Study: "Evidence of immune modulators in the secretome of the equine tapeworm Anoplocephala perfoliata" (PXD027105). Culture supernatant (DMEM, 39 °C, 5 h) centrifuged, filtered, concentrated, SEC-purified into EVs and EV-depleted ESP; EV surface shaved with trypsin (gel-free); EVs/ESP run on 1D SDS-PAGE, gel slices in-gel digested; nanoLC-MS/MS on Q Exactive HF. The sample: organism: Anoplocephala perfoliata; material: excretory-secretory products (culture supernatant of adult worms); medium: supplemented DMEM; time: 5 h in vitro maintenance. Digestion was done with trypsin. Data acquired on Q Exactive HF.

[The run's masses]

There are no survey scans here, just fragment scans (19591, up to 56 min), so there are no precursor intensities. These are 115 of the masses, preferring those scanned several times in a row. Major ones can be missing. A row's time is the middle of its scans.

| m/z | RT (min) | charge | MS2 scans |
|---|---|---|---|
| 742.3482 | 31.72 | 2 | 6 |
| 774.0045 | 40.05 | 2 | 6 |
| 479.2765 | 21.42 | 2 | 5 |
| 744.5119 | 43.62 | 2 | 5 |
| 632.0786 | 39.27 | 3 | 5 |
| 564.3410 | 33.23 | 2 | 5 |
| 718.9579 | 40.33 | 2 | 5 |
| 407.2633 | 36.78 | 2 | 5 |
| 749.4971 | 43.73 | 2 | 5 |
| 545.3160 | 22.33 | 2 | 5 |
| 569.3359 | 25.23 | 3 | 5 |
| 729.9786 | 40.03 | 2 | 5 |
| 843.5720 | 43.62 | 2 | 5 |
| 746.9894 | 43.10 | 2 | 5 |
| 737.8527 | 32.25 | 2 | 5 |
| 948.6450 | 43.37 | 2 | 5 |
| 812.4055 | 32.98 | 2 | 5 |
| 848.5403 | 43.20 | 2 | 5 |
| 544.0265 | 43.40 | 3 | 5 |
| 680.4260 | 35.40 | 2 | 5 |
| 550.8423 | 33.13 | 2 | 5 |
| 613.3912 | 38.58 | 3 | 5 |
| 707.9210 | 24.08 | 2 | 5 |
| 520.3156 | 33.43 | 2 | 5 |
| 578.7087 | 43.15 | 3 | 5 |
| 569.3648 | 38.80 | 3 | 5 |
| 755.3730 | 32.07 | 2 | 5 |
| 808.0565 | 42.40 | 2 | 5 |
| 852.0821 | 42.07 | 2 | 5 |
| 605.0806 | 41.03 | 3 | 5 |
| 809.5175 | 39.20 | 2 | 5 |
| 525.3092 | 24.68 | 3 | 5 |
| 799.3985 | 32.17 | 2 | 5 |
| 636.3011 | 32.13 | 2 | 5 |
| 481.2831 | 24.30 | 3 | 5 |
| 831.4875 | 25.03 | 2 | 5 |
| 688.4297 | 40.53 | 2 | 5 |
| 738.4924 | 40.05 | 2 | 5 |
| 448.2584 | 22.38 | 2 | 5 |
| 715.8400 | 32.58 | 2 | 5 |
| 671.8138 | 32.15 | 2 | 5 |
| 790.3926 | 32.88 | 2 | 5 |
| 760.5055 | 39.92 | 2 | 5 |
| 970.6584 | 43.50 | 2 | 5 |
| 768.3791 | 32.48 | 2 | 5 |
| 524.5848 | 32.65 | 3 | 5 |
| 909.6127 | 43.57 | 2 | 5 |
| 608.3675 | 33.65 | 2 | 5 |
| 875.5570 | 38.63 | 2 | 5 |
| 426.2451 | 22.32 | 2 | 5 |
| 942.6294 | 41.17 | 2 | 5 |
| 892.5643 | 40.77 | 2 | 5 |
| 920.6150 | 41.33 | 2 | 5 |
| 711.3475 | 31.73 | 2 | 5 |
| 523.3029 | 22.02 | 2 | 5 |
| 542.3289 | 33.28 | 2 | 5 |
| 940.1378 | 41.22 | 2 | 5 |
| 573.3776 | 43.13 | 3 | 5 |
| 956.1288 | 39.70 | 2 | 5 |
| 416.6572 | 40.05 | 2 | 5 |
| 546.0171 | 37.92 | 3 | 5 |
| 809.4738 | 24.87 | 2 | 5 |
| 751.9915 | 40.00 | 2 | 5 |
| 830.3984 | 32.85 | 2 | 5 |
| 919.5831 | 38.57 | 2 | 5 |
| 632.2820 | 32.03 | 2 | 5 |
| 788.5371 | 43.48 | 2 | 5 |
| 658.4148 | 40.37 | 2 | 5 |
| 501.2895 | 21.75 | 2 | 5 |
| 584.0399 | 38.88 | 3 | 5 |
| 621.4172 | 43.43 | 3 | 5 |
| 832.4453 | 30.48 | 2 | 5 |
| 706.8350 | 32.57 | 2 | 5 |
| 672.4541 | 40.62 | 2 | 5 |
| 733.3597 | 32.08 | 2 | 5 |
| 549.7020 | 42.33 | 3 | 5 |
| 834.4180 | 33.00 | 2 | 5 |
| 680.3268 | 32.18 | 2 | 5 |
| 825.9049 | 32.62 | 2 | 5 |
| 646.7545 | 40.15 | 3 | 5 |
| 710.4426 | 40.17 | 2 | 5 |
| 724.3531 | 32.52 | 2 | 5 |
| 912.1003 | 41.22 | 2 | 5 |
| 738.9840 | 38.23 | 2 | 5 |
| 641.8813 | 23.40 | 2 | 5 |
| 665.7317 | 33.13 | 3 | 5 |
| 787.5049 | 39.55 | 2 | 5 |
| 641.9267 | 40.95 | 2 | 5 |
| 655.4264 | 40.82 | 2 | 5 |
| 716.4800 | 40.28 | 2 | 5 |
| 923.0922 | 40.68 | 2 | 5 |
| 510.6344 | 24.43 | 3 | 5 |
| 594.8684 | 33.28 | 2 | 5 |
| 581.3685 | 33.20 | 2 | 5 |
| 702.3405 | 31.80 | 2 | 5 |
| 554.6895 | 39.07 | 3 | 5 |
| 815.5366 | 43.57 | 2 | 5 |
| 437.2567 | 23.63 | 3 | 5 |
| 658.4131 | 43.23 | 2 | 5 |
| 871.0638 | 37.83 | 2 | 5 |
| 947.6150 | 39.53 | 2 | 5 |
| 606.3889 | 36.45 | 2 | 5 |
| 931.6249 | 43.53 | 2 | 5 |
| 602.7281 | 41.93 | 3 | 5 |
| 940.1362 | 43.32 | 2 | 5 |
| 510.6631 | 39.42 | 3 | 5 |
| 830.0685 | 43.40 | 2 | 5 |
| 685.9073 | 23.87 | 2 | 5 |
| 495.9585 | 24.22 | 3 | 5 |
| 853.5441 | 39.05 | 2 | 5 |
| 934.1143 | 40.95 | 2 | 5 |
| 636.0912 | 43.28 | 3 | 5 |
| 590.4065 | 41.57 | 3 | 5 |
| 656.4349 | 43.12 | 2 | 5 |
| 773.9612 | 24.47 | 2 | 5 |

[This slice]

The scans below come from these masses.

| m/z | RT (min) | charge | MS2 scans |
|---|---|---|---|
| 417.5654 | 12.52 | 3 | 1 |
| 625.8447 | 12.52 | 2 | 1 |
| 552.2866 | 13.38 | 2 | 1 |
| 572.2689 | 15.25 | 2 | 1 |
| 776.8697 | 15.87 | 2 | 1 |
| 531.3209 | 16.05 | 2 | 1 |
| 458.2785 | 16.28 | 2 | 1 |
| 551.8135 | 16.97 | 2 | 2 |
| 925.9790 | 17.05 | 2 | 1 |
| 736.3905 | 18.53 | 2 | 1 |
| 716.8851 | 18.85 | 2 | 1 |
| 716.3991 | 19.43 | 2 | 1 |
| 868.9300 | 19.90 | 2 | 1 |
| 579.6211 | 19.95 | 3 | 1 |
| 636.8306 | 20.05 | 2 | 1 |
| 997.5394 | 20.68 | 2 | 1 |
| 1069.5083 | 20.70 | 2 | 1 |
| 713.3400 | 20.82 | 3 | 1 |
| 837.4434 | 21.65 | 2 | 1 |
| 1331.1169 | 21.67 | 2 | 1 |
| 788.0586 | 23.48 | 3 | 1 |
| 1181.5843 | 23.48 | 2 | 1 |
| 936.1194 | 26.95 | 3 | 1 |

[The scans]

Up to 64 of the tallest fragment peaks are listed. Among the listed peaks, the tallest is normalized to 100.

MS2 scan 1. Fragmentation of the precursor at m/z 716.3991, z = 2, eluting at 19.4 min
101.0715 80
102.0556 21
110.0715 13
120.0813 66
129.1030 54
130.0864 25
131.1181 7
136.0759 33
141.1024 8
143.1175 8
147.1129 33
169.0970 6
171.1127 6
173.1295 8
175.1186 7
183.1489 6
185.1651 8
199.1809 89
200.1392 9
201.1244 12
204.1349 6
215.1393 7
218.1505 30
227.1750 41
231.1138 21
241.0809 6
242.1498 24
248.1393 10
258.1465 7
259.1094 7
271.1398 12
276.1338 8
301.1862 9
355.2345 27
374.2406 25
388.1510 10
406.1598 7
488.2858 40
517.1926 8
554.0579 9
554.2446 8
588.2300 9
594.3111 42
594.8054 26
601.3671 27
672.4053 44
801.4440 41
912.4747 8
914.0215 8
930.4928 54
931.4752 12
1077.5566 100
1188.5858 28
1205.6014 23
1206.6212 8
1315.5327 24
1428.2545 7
Interpreted peaks:
147.1129  y1 +K
218.1505  y2 +A
374.2406  y4 +GV
488.2858  y5 +N
601.3671  y6 +L
301.1862  y6²⁺
672.4053  y7 +A
801.4440  y8 +E
930.4928  y9 +E
1077.5566  y10 +F
1205.6014  y11 +Q
227.1750  b2 +LL
355.2345  b3 +Q
129.1030  y1-H2O
130.0864  y1-NH3
200.1392  y2-H2O
201.1244  y2-NH3
912.4747  y9-H2O
1188.5858  y11-NH3
594.3111  y11-H2O²⁺
594.8054  y11-NH3²⁺
199.1809  a2
143.1175  internal VA-CO
171.1127  internal VA
242.1498  internal LQ
248.1393  internal QF-CO
271.1398  internal NGV
276.1338  internal QF
388.1510  internal FEE-H2O
406.1598  internal FEE
101.0715  immonium Q
102.0556  immonium E
120.0813  immonium F
Top candidate: LLQFEEALNGVAK
Assignment confidence: high

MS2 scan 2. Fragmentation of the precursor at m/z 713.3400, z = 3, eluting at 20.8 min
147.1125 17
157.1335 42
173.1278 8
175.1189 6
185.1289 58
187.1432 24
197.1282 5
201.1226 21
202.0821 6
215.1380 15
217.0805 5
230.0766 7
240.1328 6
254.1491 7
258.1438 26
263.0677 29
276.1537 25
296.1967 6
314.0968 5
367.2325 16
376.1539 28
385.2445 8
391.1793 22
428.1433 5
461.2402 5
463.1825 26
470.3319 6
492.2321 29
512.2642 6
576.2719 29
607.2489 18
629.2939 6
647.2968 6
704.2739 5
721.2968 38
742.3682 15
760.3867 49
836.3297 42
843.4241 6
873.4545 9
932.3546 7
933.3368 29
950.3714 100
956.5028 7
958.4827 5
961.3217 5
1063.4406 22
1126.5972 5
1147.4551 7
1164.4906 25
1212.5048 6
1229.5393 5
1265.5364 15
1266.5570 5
Interpreted peaks:
147.1125  y1 +K
276.1537  y2 +E
391.1793  y3 +D
492.2321  y4 +T
607.2489  y5 +D
721.2968  y6 +N
836.3297  y7 +D
950.3714  y8 +N
1063.4406  y9 +L
1164.4906  y10 +T
1265.5364  y11 +T
185.1289  b2 +IA
385.2445  b4 +LS
760.3867  b7 +LM(+15.99)D
258.1438  y2-H2O
704.2739  y6-NH3
932.3546  y8-H2O
933.3368  y8-NH3
1147.4551  y10-NH3
367.2325  b4-H2O
742.3682  b7-H2O
956.5028  b9-H2O
157.1335  a2
173.1278  internal LS-CO
187.1432  internal LT-CO
197.1282  internal LT-H2O
201.1226  internal LS
202.0821  internal ND-CO
215.1380  internal LT
217.0805  internal DT
230.0766  internal ND
263.0677  internal M(+15.99)D
376.1539  internal LM(+15.99)D
461.2402  internal LSLM(+15.99)
463.1825  internal SLM(+15.99)D
Top candidate: IALSLM(+15.99)DLTTLNDNDTDEK
Assignment confidence: very high

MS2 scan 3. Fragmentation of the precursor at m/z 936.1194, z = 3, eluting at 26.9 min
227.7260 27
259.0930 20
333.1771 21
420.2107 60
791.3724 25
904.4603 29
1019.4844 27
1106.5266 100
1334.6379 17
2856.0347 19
Interpreted peaks:
333.1771  y3 +ADK
420.2107  y4 +S
791.3724  y7 +EEL
904.4603  y8 +I
1019.4844  y9 +D
1106.5266  y10 +S
1334.6379  y12 +DL
259.0930  internal EE
Top candidate: GITTLEELAEQATDDLSDIEELSADK
Assignment confidence: high

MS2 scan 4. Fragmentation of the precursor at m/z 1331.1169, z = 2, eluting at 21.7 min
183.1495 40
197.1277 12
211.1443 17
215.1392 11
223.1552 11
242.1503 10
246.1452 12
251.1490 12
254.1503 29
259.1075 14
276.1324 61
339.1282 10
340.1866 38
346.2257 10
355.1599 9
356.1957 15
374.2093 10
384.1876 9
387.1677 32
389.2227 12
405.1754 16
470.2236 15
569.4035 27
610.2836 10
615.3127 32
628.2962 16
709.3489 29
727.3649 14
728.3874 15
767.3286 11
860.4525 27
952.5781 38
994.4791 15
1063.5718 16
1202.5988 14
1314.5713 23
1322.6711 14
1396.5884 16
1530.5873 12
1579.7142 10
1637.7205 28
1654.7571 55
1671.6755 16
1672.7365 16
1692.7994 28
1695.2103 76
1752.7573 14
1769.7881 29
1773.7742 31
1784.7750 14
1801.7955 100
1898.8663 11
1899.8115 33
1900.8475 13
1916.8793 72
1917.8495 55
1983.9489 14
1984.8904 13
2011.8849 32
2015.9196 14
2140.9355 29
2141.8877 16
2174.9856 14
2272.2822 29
Interpreted peaks:
246.1452  y2 +LN
374.2093  y3 +Q
860.4525  y7
1202.5988  y10 +RGE
1654.7571  y14
1769.7881  y15 +D
1916.8793  y16 +F
2015.9196  y17 +V
1672.7365  b16
1801.7955  b17 +E
1898.8663  b18 +P
2011.8849  b19 +I
2140.9355  b20 +E
1637.7205  y14-NH3
1752.7573  y15-NH3
1899.8115  y16-NH3
254.1503  b3-H2O
470.2236  b5-H2O
628.2962  b7-H2O
727.3649  b8-H2O
1784.7750  b17-NH3
1773.7742  a17
340.1866  internal EPI
405.1754  internal EFQ
615.3127  internal PIEFQ
Top candidate: GTLTDGTVFDSSYDRGEPIEFQLN
Assignment confidence: very high

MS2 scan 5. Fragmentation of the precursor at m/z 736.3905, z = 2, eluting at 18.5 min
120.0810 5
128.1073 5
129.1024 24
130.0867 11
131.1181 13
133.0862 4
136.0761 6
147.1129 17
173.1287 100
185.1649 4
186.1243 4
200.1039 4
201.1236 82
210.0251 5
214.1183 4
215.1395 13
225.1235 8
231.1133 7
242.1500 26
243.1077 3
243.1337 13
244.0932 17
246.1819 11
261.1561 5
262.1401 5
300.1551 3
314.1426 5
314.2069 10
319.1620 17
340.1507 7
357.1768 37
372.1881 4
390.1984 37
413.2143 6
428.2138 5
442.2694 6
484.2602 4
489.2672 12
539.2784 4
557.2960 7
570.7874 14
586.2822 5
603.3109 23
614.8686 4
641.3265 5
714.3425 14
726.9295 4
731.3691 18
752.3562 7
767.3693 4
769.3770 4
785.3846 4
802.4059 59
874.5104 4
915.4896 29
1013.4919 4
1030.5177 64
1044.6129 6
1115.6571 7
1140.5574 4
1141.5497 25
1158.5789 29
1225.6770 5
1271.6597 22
Interpreted peaks:
147.1129  y1 +K
262.1401  y2 +D
319.1620  y3 +G
390.1984  y4 +A
489.2672  y5 +V
603.3109  y6 +N
731.3691  y7 +Q
802.4059  y8 +A
915.4896  y9 +I
1030.5177  y10 +D
1158.5789  y11 +Q
1271.6597  y12 +I
201.1236  b2 +TV
314.2069  b3 +I
442.2694  b4 +Q
557.2960  b5 +D
129.1024  y1-H2O
130.0867  y1-NH3
372.1881  y4-H2O
586.2822  y6-NH3
714.3425  y7-NH3
785.3846  y8-NH3
1013.4919  y10-NH3
1140.5574  y11-H2O
1141.5497  y11-NH3
570.7874  y11-H2O²⁺
539.2784  b5-H2O
173.1287  a2
186.1243  internal NV-CO
200.1039  internal AQ
214.1183  internal NV
242.1500  internal IQ
243.1077  internal QN
244.0932  internal QD
300.1551  internal DIA
357.1768  internal IQD
413.2143  internal AQNV
428.2138  internal QDIA
Top candidate: TVIQDIAQNVAGDK
Assignment confidence: very high

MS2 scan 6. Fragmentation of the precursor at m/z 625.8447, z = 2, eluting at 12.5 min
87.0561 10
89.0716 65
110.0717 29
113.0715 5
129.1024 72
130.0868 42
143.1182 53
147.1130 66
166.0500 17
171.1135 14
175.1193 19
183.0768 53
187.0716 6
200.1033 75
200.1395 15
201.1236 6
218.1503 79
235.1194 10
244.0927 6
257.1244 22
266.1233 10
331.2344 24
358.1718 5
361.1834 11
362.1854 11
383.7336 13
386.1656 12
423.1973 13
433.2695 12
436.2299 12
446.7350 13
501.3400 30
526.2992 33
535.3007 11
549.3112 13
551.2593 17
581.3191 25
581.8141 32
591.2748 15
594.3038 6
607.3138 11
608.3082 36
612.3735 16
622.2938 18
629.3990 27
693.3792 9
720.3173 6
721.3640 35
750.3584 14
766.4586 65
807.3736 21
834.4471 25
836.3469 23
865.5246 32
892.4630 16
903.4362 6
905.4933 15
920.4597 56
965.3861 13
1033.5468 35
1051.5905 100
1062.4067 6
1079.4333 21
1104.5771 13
Interpreted peaks:
147.1130  y1 +K
218.1503  y2 +A
331.2344  y3 +I
501.3400  y5 +GI
629.3990  y6 +Q
766.4586  y7 +H
383.7336  y7²⁺
865.5246  y8 +V
433.2695  y8²⁺
1051.5905  y10 +GE
526.2992  y10²⁺
200.1033  b2 +AQ
257.1244  b3 +G
386.1656  b4 +E
622.2938  b6 +VH
750.3584  b7 +Q
807.3736  b8 +G
920.4597  b9 +I
1033.5468  b10 +I
1104.5771  b11 +A
129.1024  y1-H2O
130.0868  y1-NH3
200.1395  y2-H2O
201.1236  y2-NH3
612.3735  y6-NH3
581.3191  y11-H2O²⁺
581.8141  y11-NH3²⁺
183.0768  b2-NH3
903.4362  b9-NH3
358.1718  a4
594.3038  a6
892.4630  a9
143.1182  internal GI-CO
171.1135  internal GI
187.0716  internal GE
266.1233  internal HQ
423.1973  internal GEVH
436.2299  internal HQGI
110.0717  immonium H
Top candidate: AQGEVHQGIIAK
Assignment confidence: very high

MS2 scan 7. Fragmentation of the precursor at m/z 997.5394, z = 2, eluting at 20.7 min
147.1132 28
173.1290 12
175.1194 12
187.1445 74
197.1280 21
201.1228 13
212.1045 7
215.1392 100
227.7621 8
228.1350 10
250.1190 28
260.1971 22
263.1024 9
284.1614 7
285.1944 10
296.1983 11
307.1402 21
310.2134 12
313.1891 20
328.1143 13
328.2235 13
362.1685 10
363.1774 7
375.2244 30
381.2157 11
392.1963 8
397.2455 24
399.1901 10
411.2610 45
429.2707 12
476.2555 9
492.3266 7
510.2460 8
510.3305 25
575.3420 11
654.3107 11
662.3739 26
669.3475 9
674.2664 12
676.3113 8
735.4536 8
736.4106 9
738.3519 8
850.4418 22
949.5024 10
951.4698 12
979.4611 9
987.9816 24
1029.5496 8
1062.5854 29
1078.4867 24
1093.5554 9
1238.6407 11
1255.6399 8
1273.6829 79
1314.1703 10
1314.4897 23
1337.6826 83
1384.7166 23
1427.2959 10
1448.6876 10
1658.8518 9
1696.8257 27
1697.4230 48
Interpreted peaks:
147.1132  y1 +K
260.1971  y2 +L
375.2244  y3 +D
575.3420  y5 +TV
662.3739  y6 +S
1093.5554  y10
1337.6826  y12 +PF
669.3475  y12²⁺
215.1392  b2 +TL
328.2235  b3 +L
429.2707  b4 +T
1273.6829  y12-CH4SO
197.1280  b2-H2O
310.2134  b3-H2O
411.2610  b4-H2O
510.3305  b5-H2O
187.1445  a2
173.1290  internal TV-CO
201.1228  internal TV
228.1350  internal VQ
676.3113  internal PFGNM(+15.99)I
Top candidate: TLLTVQPFGNM(+15.99)ISTVDLK as its M+1 isotope
Assignment confidence: very high

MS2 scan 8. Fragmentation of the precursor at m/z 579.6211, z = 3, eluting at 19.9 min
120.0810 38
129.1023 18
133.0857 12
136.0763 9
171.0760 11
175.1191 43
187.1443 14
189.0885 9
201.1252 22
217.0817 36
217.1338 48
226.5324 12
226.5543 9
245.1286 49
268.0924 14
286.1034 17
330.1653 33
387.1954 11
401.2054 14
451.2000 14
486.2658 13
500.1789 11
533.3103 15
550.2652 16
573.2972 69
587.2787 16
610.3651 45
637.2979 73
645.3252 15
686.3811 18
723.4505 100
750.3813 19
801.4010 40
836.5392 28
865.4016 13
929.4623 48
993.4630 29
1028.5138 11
Interpreted peaks:
175.1191  y1 +R
451.2000  y3 +M(+15.99)E
550.2652  y4 +V
637.2979  y5 +S
750.3813  y6 +L
865.4016  y7 +D
993.4630  y9 +GA
217.0817  b2 +TD
330.1653  b3 +L
401.2054  b4 +A
645.3252  b6 +PF
387.1954  y3-CH4SO
486.2658  y4-CH4SO
573.2972  y5-CH4SO
686.3811  y6-CH4SO
929.4623  y9-CH4SO
189.0885  a2
587.2787  internal PFVGAD
120.0810  immonium F
Top candidate: TDLAPFVGADLSVM(+15.99)ER
Assignment confidence: very high

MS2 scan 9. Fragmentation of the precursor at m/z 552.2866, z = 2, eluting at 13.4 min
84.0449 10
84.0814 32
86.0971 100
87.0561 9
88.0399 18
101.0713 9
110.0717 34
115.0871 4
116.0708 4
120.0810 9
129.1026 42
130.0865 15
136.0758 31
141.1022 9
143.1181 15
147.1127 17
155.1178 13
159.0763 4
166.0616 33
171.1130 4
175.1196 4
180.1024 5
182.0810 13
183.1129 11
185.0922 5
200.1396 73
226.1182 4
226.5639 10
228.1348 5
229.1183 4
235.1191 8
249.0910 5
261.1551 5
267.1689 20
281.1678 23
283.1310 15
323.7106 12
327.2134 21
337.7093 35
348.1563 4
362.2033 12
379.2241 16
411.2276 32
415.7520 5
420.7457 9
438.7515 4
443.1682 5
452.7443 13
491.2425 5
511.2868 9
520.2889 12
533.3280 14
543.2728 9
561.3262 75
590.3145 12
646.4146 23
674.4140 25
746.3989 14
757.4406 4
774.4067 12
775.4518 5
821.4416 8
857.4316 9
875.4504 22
Interpreted peaks:
147.1127  y1 +K
362.2033  y3 +SQ
491.2425  y4 +E
590.3145  y5 +V
746.3989  y7 +GV
875.4504  y8 +E
228.1348  b2 +NI
129.1026  y1-H2O
130.0865  y1-NH3
857.4316  y8-H2O
87.0561  a1
200.1396  a2
543.2728  precursor-NH3²⁺
84.0449  immonium E-H2O
84.0814  immonium K-NH3
86.0971  immonium L/I
101.0713  immonium Q
Top candidate: NIEGVVESQK as its M+1 isotope
Assignment confidence: low
Alternative assignments: N(+0.98)IEGVVESQK - very low
Deamidation and a 13C precursor both add about 1 Da.

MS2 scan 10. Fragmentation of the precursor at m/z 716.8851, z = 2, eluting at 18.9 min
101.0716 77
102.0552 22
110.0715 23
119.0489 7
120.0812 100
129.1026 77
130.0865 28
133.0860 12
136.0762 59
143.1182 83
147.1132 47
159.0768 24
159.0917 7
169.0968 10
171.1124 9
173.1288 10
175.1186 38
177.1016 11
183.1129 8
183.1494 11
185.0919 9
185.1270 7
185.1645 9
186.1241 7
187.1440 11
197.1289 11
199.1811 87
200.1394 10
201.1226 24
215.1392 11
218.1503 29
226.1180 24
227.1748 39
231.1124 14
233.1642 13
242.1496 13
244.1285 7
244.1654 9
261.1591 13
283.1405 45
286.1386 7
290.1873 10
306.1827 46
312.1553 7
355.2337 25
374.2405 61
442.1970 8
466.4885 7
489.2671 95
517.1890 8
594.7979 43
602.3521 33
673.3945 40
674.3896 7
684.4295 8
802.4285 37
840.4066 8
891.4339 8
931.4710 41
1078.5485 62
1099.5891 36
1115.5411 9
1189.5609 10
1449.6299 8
Relative to scan 1, the neutral mass is about 0.97 Da heavier. The peaks in common include scan 1's b2, b3, y1, y2 and y4. Moved by the same mass: that scan's y5 to 489.2671, y6 to 602.3521, y8 to 802.4285, y9 to 931.4710, y10 to 1078.5485.
Interpreted peaks:
147.1132  y1 +K
218.1503  y2 +A
374.2405  y4 +GV
489.2671  y5 +N(+0.98)
602.3521  y6 +L
673.3945  y7 +A
802.4285  y8 +E
931.4710  y9 +E
1078.5485  y10 +F
227.1748  b2 +LL
355.2337  b3 +Q
129.1026  y1-H2O
130.0865  y1-NH3
200.1394  y2-H2O
201.1226  y2-NH3
1189.5609  y11-NH3
594.7979  y11-H2O²⁺
199.1811  a2
143.1182  internal VA-CO
171.1124  internal VA
185.1270  internal AL
242.1496  internal LQ
286.1386  internal LN(+0.98)G
101.0716  immonium Q
102.0552  immonium E
120.0812  immonium F
Top candidate: LLQFEEALN(+0.98)GVAK
Assignment confidence: very high

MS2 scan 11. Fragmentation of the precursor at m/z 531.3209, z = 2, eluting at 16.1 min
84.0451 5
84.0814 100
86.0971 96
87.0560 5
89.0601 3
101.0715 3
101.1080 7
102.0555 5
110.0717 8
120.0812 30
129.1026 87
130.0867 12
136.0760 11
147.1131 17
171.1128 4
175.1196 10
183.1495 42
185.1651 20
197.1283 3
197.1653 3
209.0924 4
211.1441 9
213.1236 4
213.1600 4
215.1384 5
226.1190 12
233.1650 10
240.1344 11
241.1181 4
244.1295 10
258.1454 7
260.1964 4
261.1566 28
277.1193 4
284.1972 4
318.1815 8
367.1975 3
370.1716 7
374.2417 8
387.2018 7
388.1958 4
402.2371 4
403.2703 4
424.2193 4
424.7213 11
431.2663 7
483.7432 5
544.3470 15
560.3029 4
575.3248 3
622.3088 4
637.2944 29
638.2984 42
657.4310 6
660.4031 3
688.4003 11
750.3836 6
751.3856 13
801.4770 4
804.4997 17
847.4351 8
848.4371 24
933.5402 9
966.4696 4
Interpreted peaks:
147.1131  y1 +K
261.1566  y2 +N
374.2417  y3 +I
544.3470  y5 +GL
657.4310  y6 +L
804.4997  y7 +F
933.5402  y8 +E
258.1454  b2 +KE
575.3248  b5 +FLG
688.4003  b6 +L
129.1026  y1-H2O
130.0867  y1-NH3
244.1295  y2-NH3
240.1344  b2-H2O
241.1181  b2-NH3
387.2018  b3-H2O
101.1080  a1
284.1972  internal LGL
318.1815  internal FLG
431.2663  internal FLGL
84.0451  immonium E-H2O
84.0814  immonium K-NH3
86.0971  immonium L/I
87.0560  immonium N
102.0555  immonium E
120.0812  immonium F
Top candidate: KEFLGLINK
Assignment confidence: very high

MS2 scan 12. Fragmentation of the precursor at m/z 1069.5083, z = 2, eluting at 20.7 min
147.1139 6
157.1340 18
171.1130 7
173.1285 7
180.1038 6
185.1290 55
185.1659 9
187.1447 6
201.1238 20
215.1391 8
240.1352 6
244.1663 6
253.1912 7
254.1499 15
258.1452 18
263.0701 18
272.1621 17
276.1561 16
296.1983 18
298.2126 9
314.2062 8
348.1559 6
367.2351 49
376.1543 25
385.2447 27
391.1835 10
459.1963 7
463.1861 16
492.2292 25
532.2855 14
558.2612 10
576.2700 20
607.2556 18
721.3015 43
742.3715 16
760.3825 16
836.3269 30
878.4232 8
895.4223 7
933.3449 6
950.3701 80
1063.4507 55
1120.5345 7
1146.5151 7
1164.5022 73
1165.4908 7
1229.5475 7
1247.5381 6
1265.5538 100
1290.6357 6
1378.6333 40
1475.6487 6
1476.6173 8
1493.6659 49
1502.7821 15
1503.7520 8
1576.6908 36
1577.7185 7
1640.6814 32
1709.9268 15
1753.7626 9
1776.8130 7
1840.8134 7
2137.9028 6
The same neutral mass as scan 2, in a different charge state and at about the same time. The peaks in common include scan 2's y4, y5, y6, y7, y8, y9, y10 and y11.
Interpreted peaks:
147.1139  y1 +K
276.1561  y2 +E
391.1835  y3 +D
492.2292  y4 +T
607.2556  y5 +D
721.3015  y6 +N
836.3269  y7 +D
950.3701  y8 +N
1063.4507  y9 +L
1164.5022  y10 +T
1265.5538  y11 +T
1378.6333  y12 +L
1493.6659  y13 +D
1640.6814  y14 +M(+15.99)
1753.7626  y15 +L
1840.8134  y16 +S
185.1290  b2 +IA
298.2126  b3 +L
385.2447  b4 +S
760.3825  b7 +LM(+15.99)D
258.1452  y2-H2O
933.3449  y8-NH3
1247.5381  y11-H2O
1475.6487  y13-H2O
1476.6173  y13-NH3
1576.6908  y14-CH4SO
1776.8130  y16-CH4SO
367.2351  b4-H2O
742.3715  b7-H2O
157.1340  a2
173.1285  internal LS-CO
187.1447  internal LT-CO
201.1238  internal LS
215.1391  internal LT
254.1499  internal ALS-H2O
263.0701  internal M(+15.99)D
272.1621  internal ALS
296.1983  internal LSL-H2O
314.2062  internal LSL
348.1559  internal SLM(+15.99)
376.1543  internal LM(+15.99)D
463.1861  internal SLM(+15.99)D
Top candidate: IALSLM(+15.99)DLTTLNDNDTDEK
Assignment confidence: very high

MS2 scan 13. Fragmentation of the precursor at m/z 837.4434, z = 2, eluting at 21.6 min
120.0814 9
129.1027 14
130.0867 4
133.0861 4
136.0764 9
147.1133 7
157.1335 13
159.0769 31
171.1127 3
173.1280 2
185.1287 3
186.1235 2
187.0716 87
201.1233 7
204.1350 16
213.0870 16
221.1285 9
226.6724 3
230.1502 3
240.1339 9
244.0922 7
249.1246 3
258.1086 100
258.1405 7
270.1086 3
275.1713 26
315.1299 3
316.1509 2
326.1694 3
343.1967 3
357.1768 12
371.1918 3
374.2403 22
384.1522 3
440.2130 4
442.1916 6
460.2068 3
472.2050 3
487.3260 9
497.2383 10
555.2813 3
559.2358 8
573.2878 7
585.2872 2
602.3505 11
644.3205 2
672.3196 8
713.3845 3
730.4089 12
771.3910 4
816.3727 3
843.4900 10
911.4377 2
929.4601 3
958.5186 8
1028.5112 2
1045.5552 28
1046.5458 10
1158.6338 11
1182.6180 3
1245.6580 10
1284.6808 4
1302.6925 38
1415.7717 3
Interpreted peaks:
147.1133  y1 +K
204.1350  y2 +G
275.1713  y3 +A
374.2403  y4 +V
487.3260  y5 +I
602.3505  y6 +D
730.4089  y7 +Q
843.4900  y8 +I
958.5186  y9 +D
1045.5552  y10 +S
1158.6338  y11 +L
1245.6580  y12 +S
1302.6925  y13 +G
1415.7717  y14 +I
187.0716  b2 +DA
258.1086  b3 +A
371.1918  b4 +I
129.1027  y1-H2O
130.0867  y1-NH3
186.1235  y2-H2O
258.1405  y3-NH3
713.3845  y7-NH3
1284.6808  y13-H2O
497.2383  b6-H2O
159.0769  a2
343.1967  a4
157.1335  internal AI-CO
171.1127  internal IG
173.1280  internal SL-CO
185.1287  internal AI
201.1233  internal SL
244.0922  internal QD
316.1509  internal LSD
357.1768  internal DIQ
472.2050  internal DIQD
Top candidate: DAAIGSLSDIQDIVAGK as its M+1 isotope
Assignment confidence: very high

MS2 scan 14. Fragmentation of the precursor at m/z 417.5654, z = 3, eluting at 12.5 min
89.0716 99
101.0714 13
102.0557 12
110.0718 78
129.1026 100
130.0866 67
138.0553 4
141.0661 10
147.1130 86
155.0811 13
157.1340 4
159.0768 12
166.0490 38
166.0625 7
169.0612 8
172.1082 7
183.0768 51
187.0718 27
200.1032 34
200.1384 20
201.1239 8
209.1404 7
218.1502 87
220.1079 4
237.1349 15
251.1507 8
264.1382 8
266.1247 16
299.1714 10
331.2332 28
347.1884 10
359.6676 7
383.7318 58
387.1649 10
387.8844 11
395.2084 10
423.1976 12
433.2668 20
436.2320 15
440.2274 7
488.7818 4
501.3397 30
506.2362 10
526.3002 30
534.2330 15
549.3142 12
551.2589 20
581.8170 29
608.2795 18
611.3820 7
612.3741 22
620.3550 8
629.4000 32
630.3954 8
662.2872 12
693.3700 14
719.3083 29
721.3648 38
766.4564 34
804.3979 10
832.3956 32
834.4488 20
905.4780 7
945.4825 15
Same neutral mass as scan 6, at another charge and at about the same time. Shared peaks include that scan's y2, y3, y5, y6, y7, y7²⁺, y8²⁺ and y10²⁺.
Interpreted peaks:
147.1130  y1 +K
218.1502  y2 +A
331.2332  y3 +I
501.3397  y5 +GI
629.4000  y6 +Q
766.4564  y7 +H
383.7318  y7²⁺
433.2668  y8²⁺ +V
526.3002  y10²⁺ +GE
200.1032  b2 +AQ
129.1026  y1-H2O
130.0866  y1-NH3
200.1384  y2-H2O
201.1239  y2-NH3
612.3741  y6-NH3
488.7818  y9-H2O²⁺
581.8170  y11-NH3²⁺
183.0768  b2-NH3
172.1082  a2
159.0768  internal GE-CO
169.0612  internal GE-H2O
187.0718  internal GE
209.1404  internal VH-CO
237.1349  internal VH
266.1247  internal HQ
299.1714  internal QGI
423.1976  internal GEVH
436.2320  internal HQGI
101.0714  immonium Q
102.0557  immonium E
110.0718  immonium H
Top candidate: AQGEVHQGIIAK
Assignment confidence: very high

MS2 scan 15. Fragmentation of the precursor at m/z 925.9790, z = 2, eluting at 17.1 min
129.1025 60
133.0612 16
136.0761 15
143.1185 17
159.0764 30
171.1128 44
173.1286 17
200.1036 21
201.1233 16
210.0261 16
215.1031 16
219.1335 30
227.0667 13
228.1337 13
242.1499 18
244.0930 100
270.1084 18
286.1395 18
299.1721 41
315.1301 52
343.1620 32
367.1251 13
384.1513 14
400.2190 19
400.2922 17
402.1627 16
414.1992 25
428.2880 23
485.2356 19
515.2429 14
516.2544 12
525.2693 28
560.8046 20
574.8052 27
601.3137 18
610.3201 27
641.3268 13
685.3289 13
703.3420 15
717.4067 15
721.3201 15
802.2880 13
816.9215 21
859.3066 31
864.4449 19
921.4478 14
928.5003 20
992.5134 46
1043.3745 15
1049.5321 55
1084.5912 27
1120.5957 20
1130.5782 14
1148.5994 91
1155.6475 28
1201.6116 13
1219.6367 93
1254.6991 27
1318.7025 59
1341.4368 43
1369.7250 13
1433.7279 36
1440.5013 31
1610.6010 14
Interpreted peaks:
219.1335  y2 +SL
428.2880  b4
717.4067  b7 +STT
864.4449  b8 +M(+15.99)
992.5134  b10 +GA
1049.5321  b11 +G
525.2693  b11²⁺
1148.5994  b12 +V
574.8052  b12²⁺
1219.6367  b13 +A
610.3201  b13²⁺
1318.7025  b14 +V
1433.7279  b15 +D
816.9215  b17²⁺ +QA
201.1233  y2-H2O
400.2190  y4-H2O
515.2429  y5-H2O
516.2544  b11-H2O²⁺
1130.5782  b12-H2O
1201.6116  b13-H2O
601.3137  b13-H2O²⁺
1254.6991  b14-CH4SO
1369.7250  b15-CH4SO
400.2922  a4
228.1337  internal AGV
286.1395  internal AVD
299.1721  internal AGVA
315.1301  internal DQA
343.1620  internal VDQ
402.1627  internal DQAS
414.1992  internal AVDQ
Top candidate: KVSISTTM(+15.99)GAGVAVDQASL
Assignment confidence: very high

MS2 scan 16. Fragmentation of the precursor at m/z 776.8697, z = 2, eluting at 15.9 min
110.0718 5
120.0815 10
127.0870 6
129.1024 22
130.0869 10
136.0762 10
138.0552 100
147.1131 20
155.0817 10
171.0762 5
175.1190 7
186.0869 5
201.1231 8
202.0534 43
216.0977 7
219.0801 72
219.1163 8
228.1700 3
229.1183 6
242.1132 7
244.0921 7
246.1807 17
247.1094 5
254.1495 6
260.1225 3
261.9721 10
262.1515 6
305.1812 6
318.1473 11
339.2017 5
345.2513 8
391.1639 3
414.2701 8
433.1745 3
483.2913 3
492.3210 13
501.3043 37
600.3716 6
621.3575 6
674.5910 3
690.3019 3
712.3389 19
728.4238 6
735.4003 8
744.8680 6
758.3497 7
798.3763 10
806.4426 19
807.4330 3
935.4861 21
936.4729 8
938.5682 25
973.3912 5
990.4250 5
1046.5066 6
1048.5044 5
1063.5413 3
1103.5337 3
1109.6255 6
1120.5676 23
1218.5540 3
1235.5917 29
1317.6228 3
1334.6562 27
Interpreted peaks:
147.1131  y1 +K
246.1807  y2 +V
345.2513  y3 +V
492.3210  y4 +F
621.3575  y5 +E
735.4003  y6 +N
806.4426  y7 +A
935.4861  y8 +E
1063.5413  y9 +Q
1120.5676  y10 +G
1235.5917  y11 +N(+0.98)
1334.6562  y12 +V
219.0801  b2 +AM(+15.99)
318.1473  b3 +V
433.1745  b4 +N(+0.98)
129.1024  y1-H2O
130.0869  y1-NH3
228.1700  y2-H2O
1046.5066  y9-NH3
1103.5337  y10-NH3
1218.5540  y11-NH3
1317.6228  y12-NH3
155.0817  b2-CH4SO
254.1495  b3-CH4SO
744.8680  precursor-CH4SO²⁺
186.0869  internal GQ
216.0977  internal NE-CO
219.1163  internal M(+15.99)V-CO
244.0921  internal NE
247.1094  internal M(+15.99)V
391.1639  internal NEF
120.0815  immonium F
Top candidate: AM(+15.99)VN(+0.98)GQEANEFVVK
Assignment confidence: very high

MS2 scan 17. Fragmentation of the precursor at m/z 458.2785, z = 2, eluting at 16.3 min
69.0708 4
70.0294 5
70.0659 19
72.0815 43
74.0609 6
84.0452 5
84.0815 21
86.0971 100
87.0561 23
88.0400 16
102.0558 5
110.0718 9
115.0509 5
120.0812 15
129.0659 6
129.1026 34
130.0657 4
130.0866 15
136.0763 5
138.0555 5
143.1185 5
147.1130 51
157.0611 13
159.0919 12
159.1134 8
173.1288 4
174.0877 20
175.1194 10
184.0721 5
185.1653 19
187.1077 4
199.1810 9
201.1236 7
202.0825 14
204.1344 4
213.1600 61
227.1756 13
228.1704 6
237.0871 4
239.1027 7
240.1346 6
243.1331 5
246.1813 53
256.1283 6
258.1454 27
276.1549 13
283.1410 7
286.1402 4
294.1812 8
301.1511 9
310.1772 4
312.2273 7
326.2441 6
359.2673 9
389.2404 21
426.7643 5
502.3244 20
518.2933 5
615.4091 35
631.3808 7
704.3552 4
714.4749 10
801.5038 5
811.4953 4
Interpreted peaks:
147.1130  y1 +K
276.1549  y2 +E
389.2404  y3 +L
502.3244  y4 +L
615.4091  y5 +L
714.4749  y6 +V
801.5038  y7 +S
202.0825  b2 +NS
301.1511  b3 +V
129.1026  y1-H2O
130.0866  y1-NH3
258.1454  y2-H2O
184.0721  b2-H2O
283.1410  b3-H2O
87.0561  a1
174.0877  a2
159.1134  internal SV-CO
185.1653  internal VL-CO
187.1077  internal SV
199.1810  internal LL-CO
213.1600  internal VL
227.1756  internal LL
243.1331  internal LE
326.2441  internal VLL
72.0815  immonium V
84.0452  immonium E-H2O
84.0815  immonium K-NH3
86.0971  immonium L/I
102.0558  immonium E
Top candidate: NSVLLLEK
Assignment confidence: very high

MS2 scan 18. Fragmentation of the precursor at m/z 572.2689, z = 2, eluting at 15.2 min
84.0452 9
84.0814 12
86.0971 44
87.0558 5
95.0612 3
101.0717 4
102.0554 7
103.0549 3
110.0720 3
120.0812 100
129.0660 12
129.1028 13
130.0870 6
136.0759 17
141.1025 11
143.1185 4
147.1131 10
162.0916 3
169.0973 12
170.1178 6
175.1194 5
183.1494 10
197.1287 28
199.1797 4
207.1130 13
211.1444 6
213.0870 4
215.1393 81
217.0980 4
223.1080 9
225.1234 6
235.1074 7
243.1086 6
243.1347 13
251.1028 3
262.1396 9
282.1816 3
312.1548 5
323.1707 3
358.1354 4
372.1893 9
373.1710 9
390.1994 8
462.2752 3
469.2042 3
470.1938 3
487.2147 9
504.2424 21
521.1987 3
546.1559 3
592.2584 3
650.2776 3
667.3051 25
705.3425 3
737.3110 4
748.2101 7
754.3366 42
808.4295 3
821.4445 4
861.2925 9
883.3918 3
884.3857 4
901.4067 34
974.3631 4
Interpreted peaks:
147.1131  y1 +K
262.1396  y2 +D
504.2424  y4 +NQ
667.3051  y5 +Y
901.4067  y7 +FS
243.1347  b2 +EI
390.1994  b3 +F
754.3366  b6 +SYN
129.1028  y1-H2O
130.0870  y1-NH3
373.1710  y3-NH3
487.2147  y4-NH3
650.2776  y5-NH3
883.3918  y7-H2O
884.3857  y7-NH3
225.1234  b2-H2O
372.1893  b3-H2O
737.3110  b6-NH3
102.0554  a1
215.1393  a2
207.1130  internal FS-CO
217.0980  internal FS-H2O
223.1080  internal SY-CO
235.1074  internal FS
243.1086  internal NQ
251.1028  internal SY
358.1354  internal NQD
521.1987  internal YNQD
84.0452  immonium E-H2O
84.0814  immonium K-NH3
86.0971  immonium L/I
87.0558  immonium N
101.0717  immonium Q
120.0812  immonium F
136.0759  immonium Y
Top candidate: EIFSYNQDK
Assignment confidence: very high

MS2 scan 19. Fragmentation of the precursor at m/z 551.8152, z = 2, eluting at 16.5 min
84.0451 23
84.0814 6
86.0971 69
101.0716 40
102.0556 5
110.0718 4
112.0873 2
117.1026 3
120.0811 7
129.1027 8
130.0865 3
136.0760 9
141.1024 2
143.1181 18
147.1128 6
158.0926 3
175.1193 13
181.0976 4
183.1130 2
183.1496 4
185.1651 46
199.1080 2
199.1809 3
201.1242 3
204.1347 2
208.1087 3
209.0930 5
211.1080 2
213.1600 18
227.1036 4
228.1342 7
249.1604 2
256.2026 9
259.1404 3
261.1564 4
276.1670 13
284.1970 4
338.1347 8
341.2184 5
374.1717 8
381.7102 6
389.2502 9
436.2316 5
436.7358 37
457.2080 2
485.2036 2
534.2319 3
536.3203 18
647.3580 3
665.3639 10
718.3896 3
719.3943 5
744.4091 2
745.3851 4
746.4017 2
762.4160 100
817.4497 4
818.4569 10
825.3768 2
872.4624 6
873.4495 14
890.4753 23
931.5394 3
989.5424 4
Interpreted peaks:
175.1193  y1 +R
276.1670  y2 +T
389.2502  y3 +I
536.3203  y4 +F
665.3639  y5 +E
762.4160  y6 +P
381.7102  y6²⁺
890.4753  y7 +Q
989.5424  y8 +V
213.1600  b2 +IV
341.2184  b3 +Q
158.0926  y1-NH3
259.1404  y2-NH3
647.3580  y5-H2O
744.4091  y6-H2O
745.3851  y6-NH3
872.4624  y7-H2O
873.4495  y7-NH3
436.7358  y7-H2O²⁺
185.1651  a2
199.1080  internal PE-CO
209.0930  internal PE-H2O
227.1036  internal PE
228.1342  internal VQ
374.1717  internal PEF
84.0451  immonium E-H2O
86.0971  immonium L/I
101.0716  immonium Q
102.0556  immonium E
112.0873  immonium R-NH3
120.0811  immonium F
Top candidate: IVQPEFITR
Assignment confidence: very high

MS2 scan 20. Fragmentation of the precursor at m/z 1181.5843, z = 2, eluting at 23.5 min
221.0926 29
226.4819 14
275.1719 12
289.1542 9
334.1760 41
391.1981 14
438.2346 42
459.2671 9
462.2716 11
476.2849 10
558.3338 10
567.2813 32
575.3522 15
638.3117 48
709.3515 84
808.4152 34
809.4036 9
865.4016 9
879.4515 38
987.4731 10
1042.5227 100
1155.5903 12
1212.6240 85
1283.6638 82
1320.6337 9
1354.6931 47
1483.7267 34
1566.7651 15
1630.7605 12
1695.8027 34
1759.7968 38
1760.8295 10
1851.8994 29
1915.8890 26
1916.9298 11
Interpreted peaks:
275.1719  y3 +GAK
438.2346  y4 +Y
567.2813  y5 +E
638.3117  y6 +A
709.3515  y7 +A
808.4152  y8 +V
879.4515  y9 +A
1042.5227  y10 +Y
1155.5903  y11 +I
1212.6240  y12 +G
1283.6638  y13 +A
1354.6931  y14 +A
1630.7605  y16 +M(+15.99)E
1759.7968  y17 +E
1915.8890  y19 +GV
221.0926  b2 +YG
334.1760  b3 +I
1320.6337  b13
1483.7267  b14 +Y
1851.8994  y19-CH4SO
Top candidate: YGILGVEM(+15.99)EAAGIYAVAAEYGAK
Assignment confidence: very high

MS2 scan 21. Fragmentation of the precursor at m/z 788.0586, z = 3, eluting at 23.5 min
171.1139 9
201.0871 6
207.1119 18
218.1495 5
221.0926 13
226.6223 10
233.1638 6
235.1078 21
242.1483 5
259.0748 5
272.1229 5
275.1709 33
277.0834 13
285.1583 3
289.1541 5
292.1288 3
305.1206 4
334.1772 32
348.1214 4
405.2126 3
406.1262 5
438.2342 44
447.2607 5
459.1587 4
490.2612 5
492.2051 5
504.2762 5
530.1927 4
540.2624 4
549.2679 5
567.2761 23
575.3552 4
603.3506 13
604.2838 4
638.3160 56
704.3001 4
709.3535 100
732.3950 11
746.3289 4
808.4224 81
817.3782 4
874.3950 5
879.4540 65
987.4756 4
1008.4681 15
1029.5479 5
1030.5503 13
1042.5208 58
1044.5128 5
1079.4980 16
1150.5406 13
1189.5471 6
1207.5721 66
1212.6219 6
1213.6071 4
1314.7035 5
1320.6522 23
Same neutral mass as scan 20, in a different charge state and at about the same time. Shared peaks include that scan's y4, y5, y6, y7, y8, y9, y10 and y12.
Interpreted peaks:
218.1495  y2 +AK
275.1709  y3 +G
438.2342  y4 +Y
567.2761  y5 +E
638.3160  y6 +A
709.3535  y7 +A
808.4224  y8 +V
879.4540  y9 +A
1042.5208  y10 +Y
1212.6219  y12 +GI
221.0926  b2 +YG
334.1772  b3 +I
447.2607  b4 +L
504.2762  b5 +G
603.3506  b6 +V
732.3950  b7 +E
1008.4681  b9 +M(+15.99)E
1079.4980  b10 +A
1150.5406  b11 +A
1207.5721  b12 +G
1320.6522  b13 +I
549.2679  y5-H2O
1189.5471  b12-H2O
575.3552  a6
171.1139  internal GI
201.0871  internal EA
207.1119  internal YA-CO
235.1078  internal YA
242.1483  internal AGI
259.0748  internal EM(+15.99)-H2O
272.1229  internal EAA
277.0834  internal EM(+15.99)
292.1288  internal YGA
348.1214  internal M(+15.99)EA
405.2126  internal AGIY
406.1262  internal EM(+15.99)E
Top candidate: YGILGVEM(+15.99)EAAGIYAVAAEYGAK
Assignment confidence: very high

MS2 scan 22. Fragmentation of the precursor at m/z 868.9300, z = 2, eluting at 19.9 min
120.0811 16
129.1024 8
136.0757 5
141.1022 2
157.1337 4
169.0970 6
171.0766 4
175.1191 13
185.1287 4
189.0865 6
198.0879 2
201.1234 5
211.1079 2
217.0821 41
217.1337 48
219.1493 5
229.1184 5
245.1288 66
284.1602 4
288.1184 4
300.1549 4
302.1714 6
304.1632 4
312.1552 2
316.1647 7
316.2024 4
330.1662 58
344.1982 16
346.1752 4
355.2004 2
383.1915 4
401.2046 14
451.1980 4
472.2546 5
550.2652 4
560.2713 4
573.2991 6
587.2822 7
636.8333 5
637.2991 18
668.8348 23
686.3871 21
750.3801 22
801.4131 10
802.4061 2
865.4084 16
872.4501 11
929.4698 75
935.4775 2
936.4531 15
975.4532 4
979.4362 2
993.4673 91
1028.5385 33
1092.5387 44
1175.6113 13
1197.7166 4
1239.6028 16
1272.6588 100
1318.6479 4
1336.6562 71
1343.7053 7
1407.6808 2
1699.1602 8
The same neutral mass as scan 8, at another charge and at about the same time. Shared peaks include that scan's b4, y1, y3, y4, y5, y6, y7 and y9.
Interpreted peaks:
175.1191  y1 +R
304.1632  y2 +E
451.1980  y3 +M(+15.99)
550.2652  y4 +V
637.2991  y5 +S
750.3801  y6 +L
865.4084  y7 +D
936.4531  y8 +A
993.4673  y9 +G
1092.5387  y10 +V
1239.6028  y11 +F
1336.6562  y12 +P
668.8348  y12²⁺
1407.6808  y13 +A
217.0821  b2 +TD
330.1662  b3 +L
401.2046  b4 +A
801.4131  b8
872.4501  b9 +A
573.2991  y5-CH4SO
686.3871  y6-CH4SO
929.4698  y9-CH4SO
975.4532  y9-H2O
1028.5385  y10-CH4SO
1175.6113  y11-CH4SO
1272.6588  y12-CH4SO
1318.6479  y12-H2O
636.8333  y12-CH4SO²⁺
1343.7053  y13-CH4SO
312.1552  b3-H2O
383.1915  b4-H2O
189.0865  a2
302.1714  a3
141.1022  internal AP-CO
157.1337  internal LA-CO
169.0970  internal AP
185.1287  internal LA
201.1234  internal LS
217.1337  internal PF-CO
229.1184  internal DL
245.1288  internal PF
300.1549  internal DLA
316.1647  internal APF
344.1982  internal PFV
472.2546  internal PFVGA
587.2822  internal PFVGAD
120.0811  immonium F
Top candidate: TDLAPFVGADLSVM(+15.99)ER
Assignment confidence: very high

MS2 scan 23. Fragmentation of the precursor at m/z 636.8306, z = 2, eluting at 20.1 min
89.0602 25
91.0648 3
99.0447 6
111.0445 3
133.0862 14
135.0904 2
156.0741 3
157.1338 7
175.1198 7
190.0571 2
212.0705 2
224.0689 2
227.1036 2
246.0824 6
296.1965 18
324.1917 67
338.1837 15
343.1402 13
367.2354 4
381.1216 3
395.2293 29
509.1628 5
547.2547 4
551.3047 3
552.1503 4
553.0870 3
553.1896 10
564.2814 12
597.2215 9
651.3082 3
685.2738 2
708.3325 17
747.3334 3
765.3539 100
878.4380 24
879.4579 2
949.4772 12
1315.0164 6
Interpreted peaks:
175.1198  y1 +R
338.1837  y2 +Y
564.2814  y4 +PE
651.3082  y5 +S
708.3325  y6 +G
765.3539  y7 +G
878.4380  y8 +L
949.4772  y9 +A
324.1917  b3 +(-17.03)-QLV
395.2293  b4 +A
547.2547  y4-NH3
747.3334  y7-H2O
296.1965  a3
367.2354  a4
227.1036  internal PE
Top candidate: (-17.03)-QLVALGGSPEYR
Assignment confidence: very high

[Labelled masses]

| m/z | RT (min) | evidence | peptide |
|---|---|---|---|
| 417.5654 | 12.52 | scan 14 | AQGEVHQGIIAK |
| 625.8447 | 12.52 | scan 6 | AQGEVHQGIIAK |
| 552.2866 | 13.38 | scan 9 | NIEGVVESQK as its M+1 isotope (uncertain) |
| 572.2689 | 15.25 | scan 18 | EIFSYNQDK |
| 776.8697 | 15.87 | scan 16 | AM(+15.99)VN(+0.98)GQEANEFVVK |
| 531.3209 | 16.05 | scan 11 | KEFLGLINK |
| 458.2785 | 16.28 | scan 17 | NSVLLLEK |
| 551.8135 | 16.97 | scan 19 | IVQPEFITR |
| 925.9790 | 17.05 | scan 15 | KVSISTTM(+15.99)GAGVAVDQASL |
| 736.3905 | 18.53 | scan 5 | TVIQDIAQNVAGDK |
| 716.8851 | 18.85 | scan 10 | LLQFEEALN(+0.98)GVAK |
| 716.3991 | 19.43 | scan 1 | LLQFEEALNGVAK |
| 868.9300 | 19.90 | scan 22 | TDLAPFVGADLSVM(+15.99)ER |
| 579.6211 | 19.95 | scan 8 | TDLAPFVGADLSVM(+15.99)ER |
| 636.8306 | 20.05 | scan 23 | (-17.03)-QLVALGGSPEYR |
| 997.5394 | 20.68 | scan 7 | TLLTVQPFGNM(+15.99)ISTVDLK as its M+1 isotope |
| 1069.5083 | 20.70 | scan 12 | IALSLM(+15.99)DLTTLNDNDTDEK |
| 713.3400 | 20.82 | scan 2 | IALSLM(+15.99)DLTTLNDNDTDEK |
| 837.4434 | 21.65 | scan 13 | DAAIGSLSDIQDIVAGK as its M+1 isotope |
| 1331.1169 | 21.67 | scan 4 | GTLTDGTVFDSSYDRGEPIEFQLN |
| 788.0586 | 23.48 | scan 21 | YGILGVEM(+15.99)EAAGIYAVAAEYGAK |
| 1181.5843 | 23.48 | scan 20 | YGILGVEM(+15.99)EAAGIYAVAAEYGAK |
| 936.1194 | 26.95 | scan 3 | GITTLEELAEQATDDLSDIEELSADK |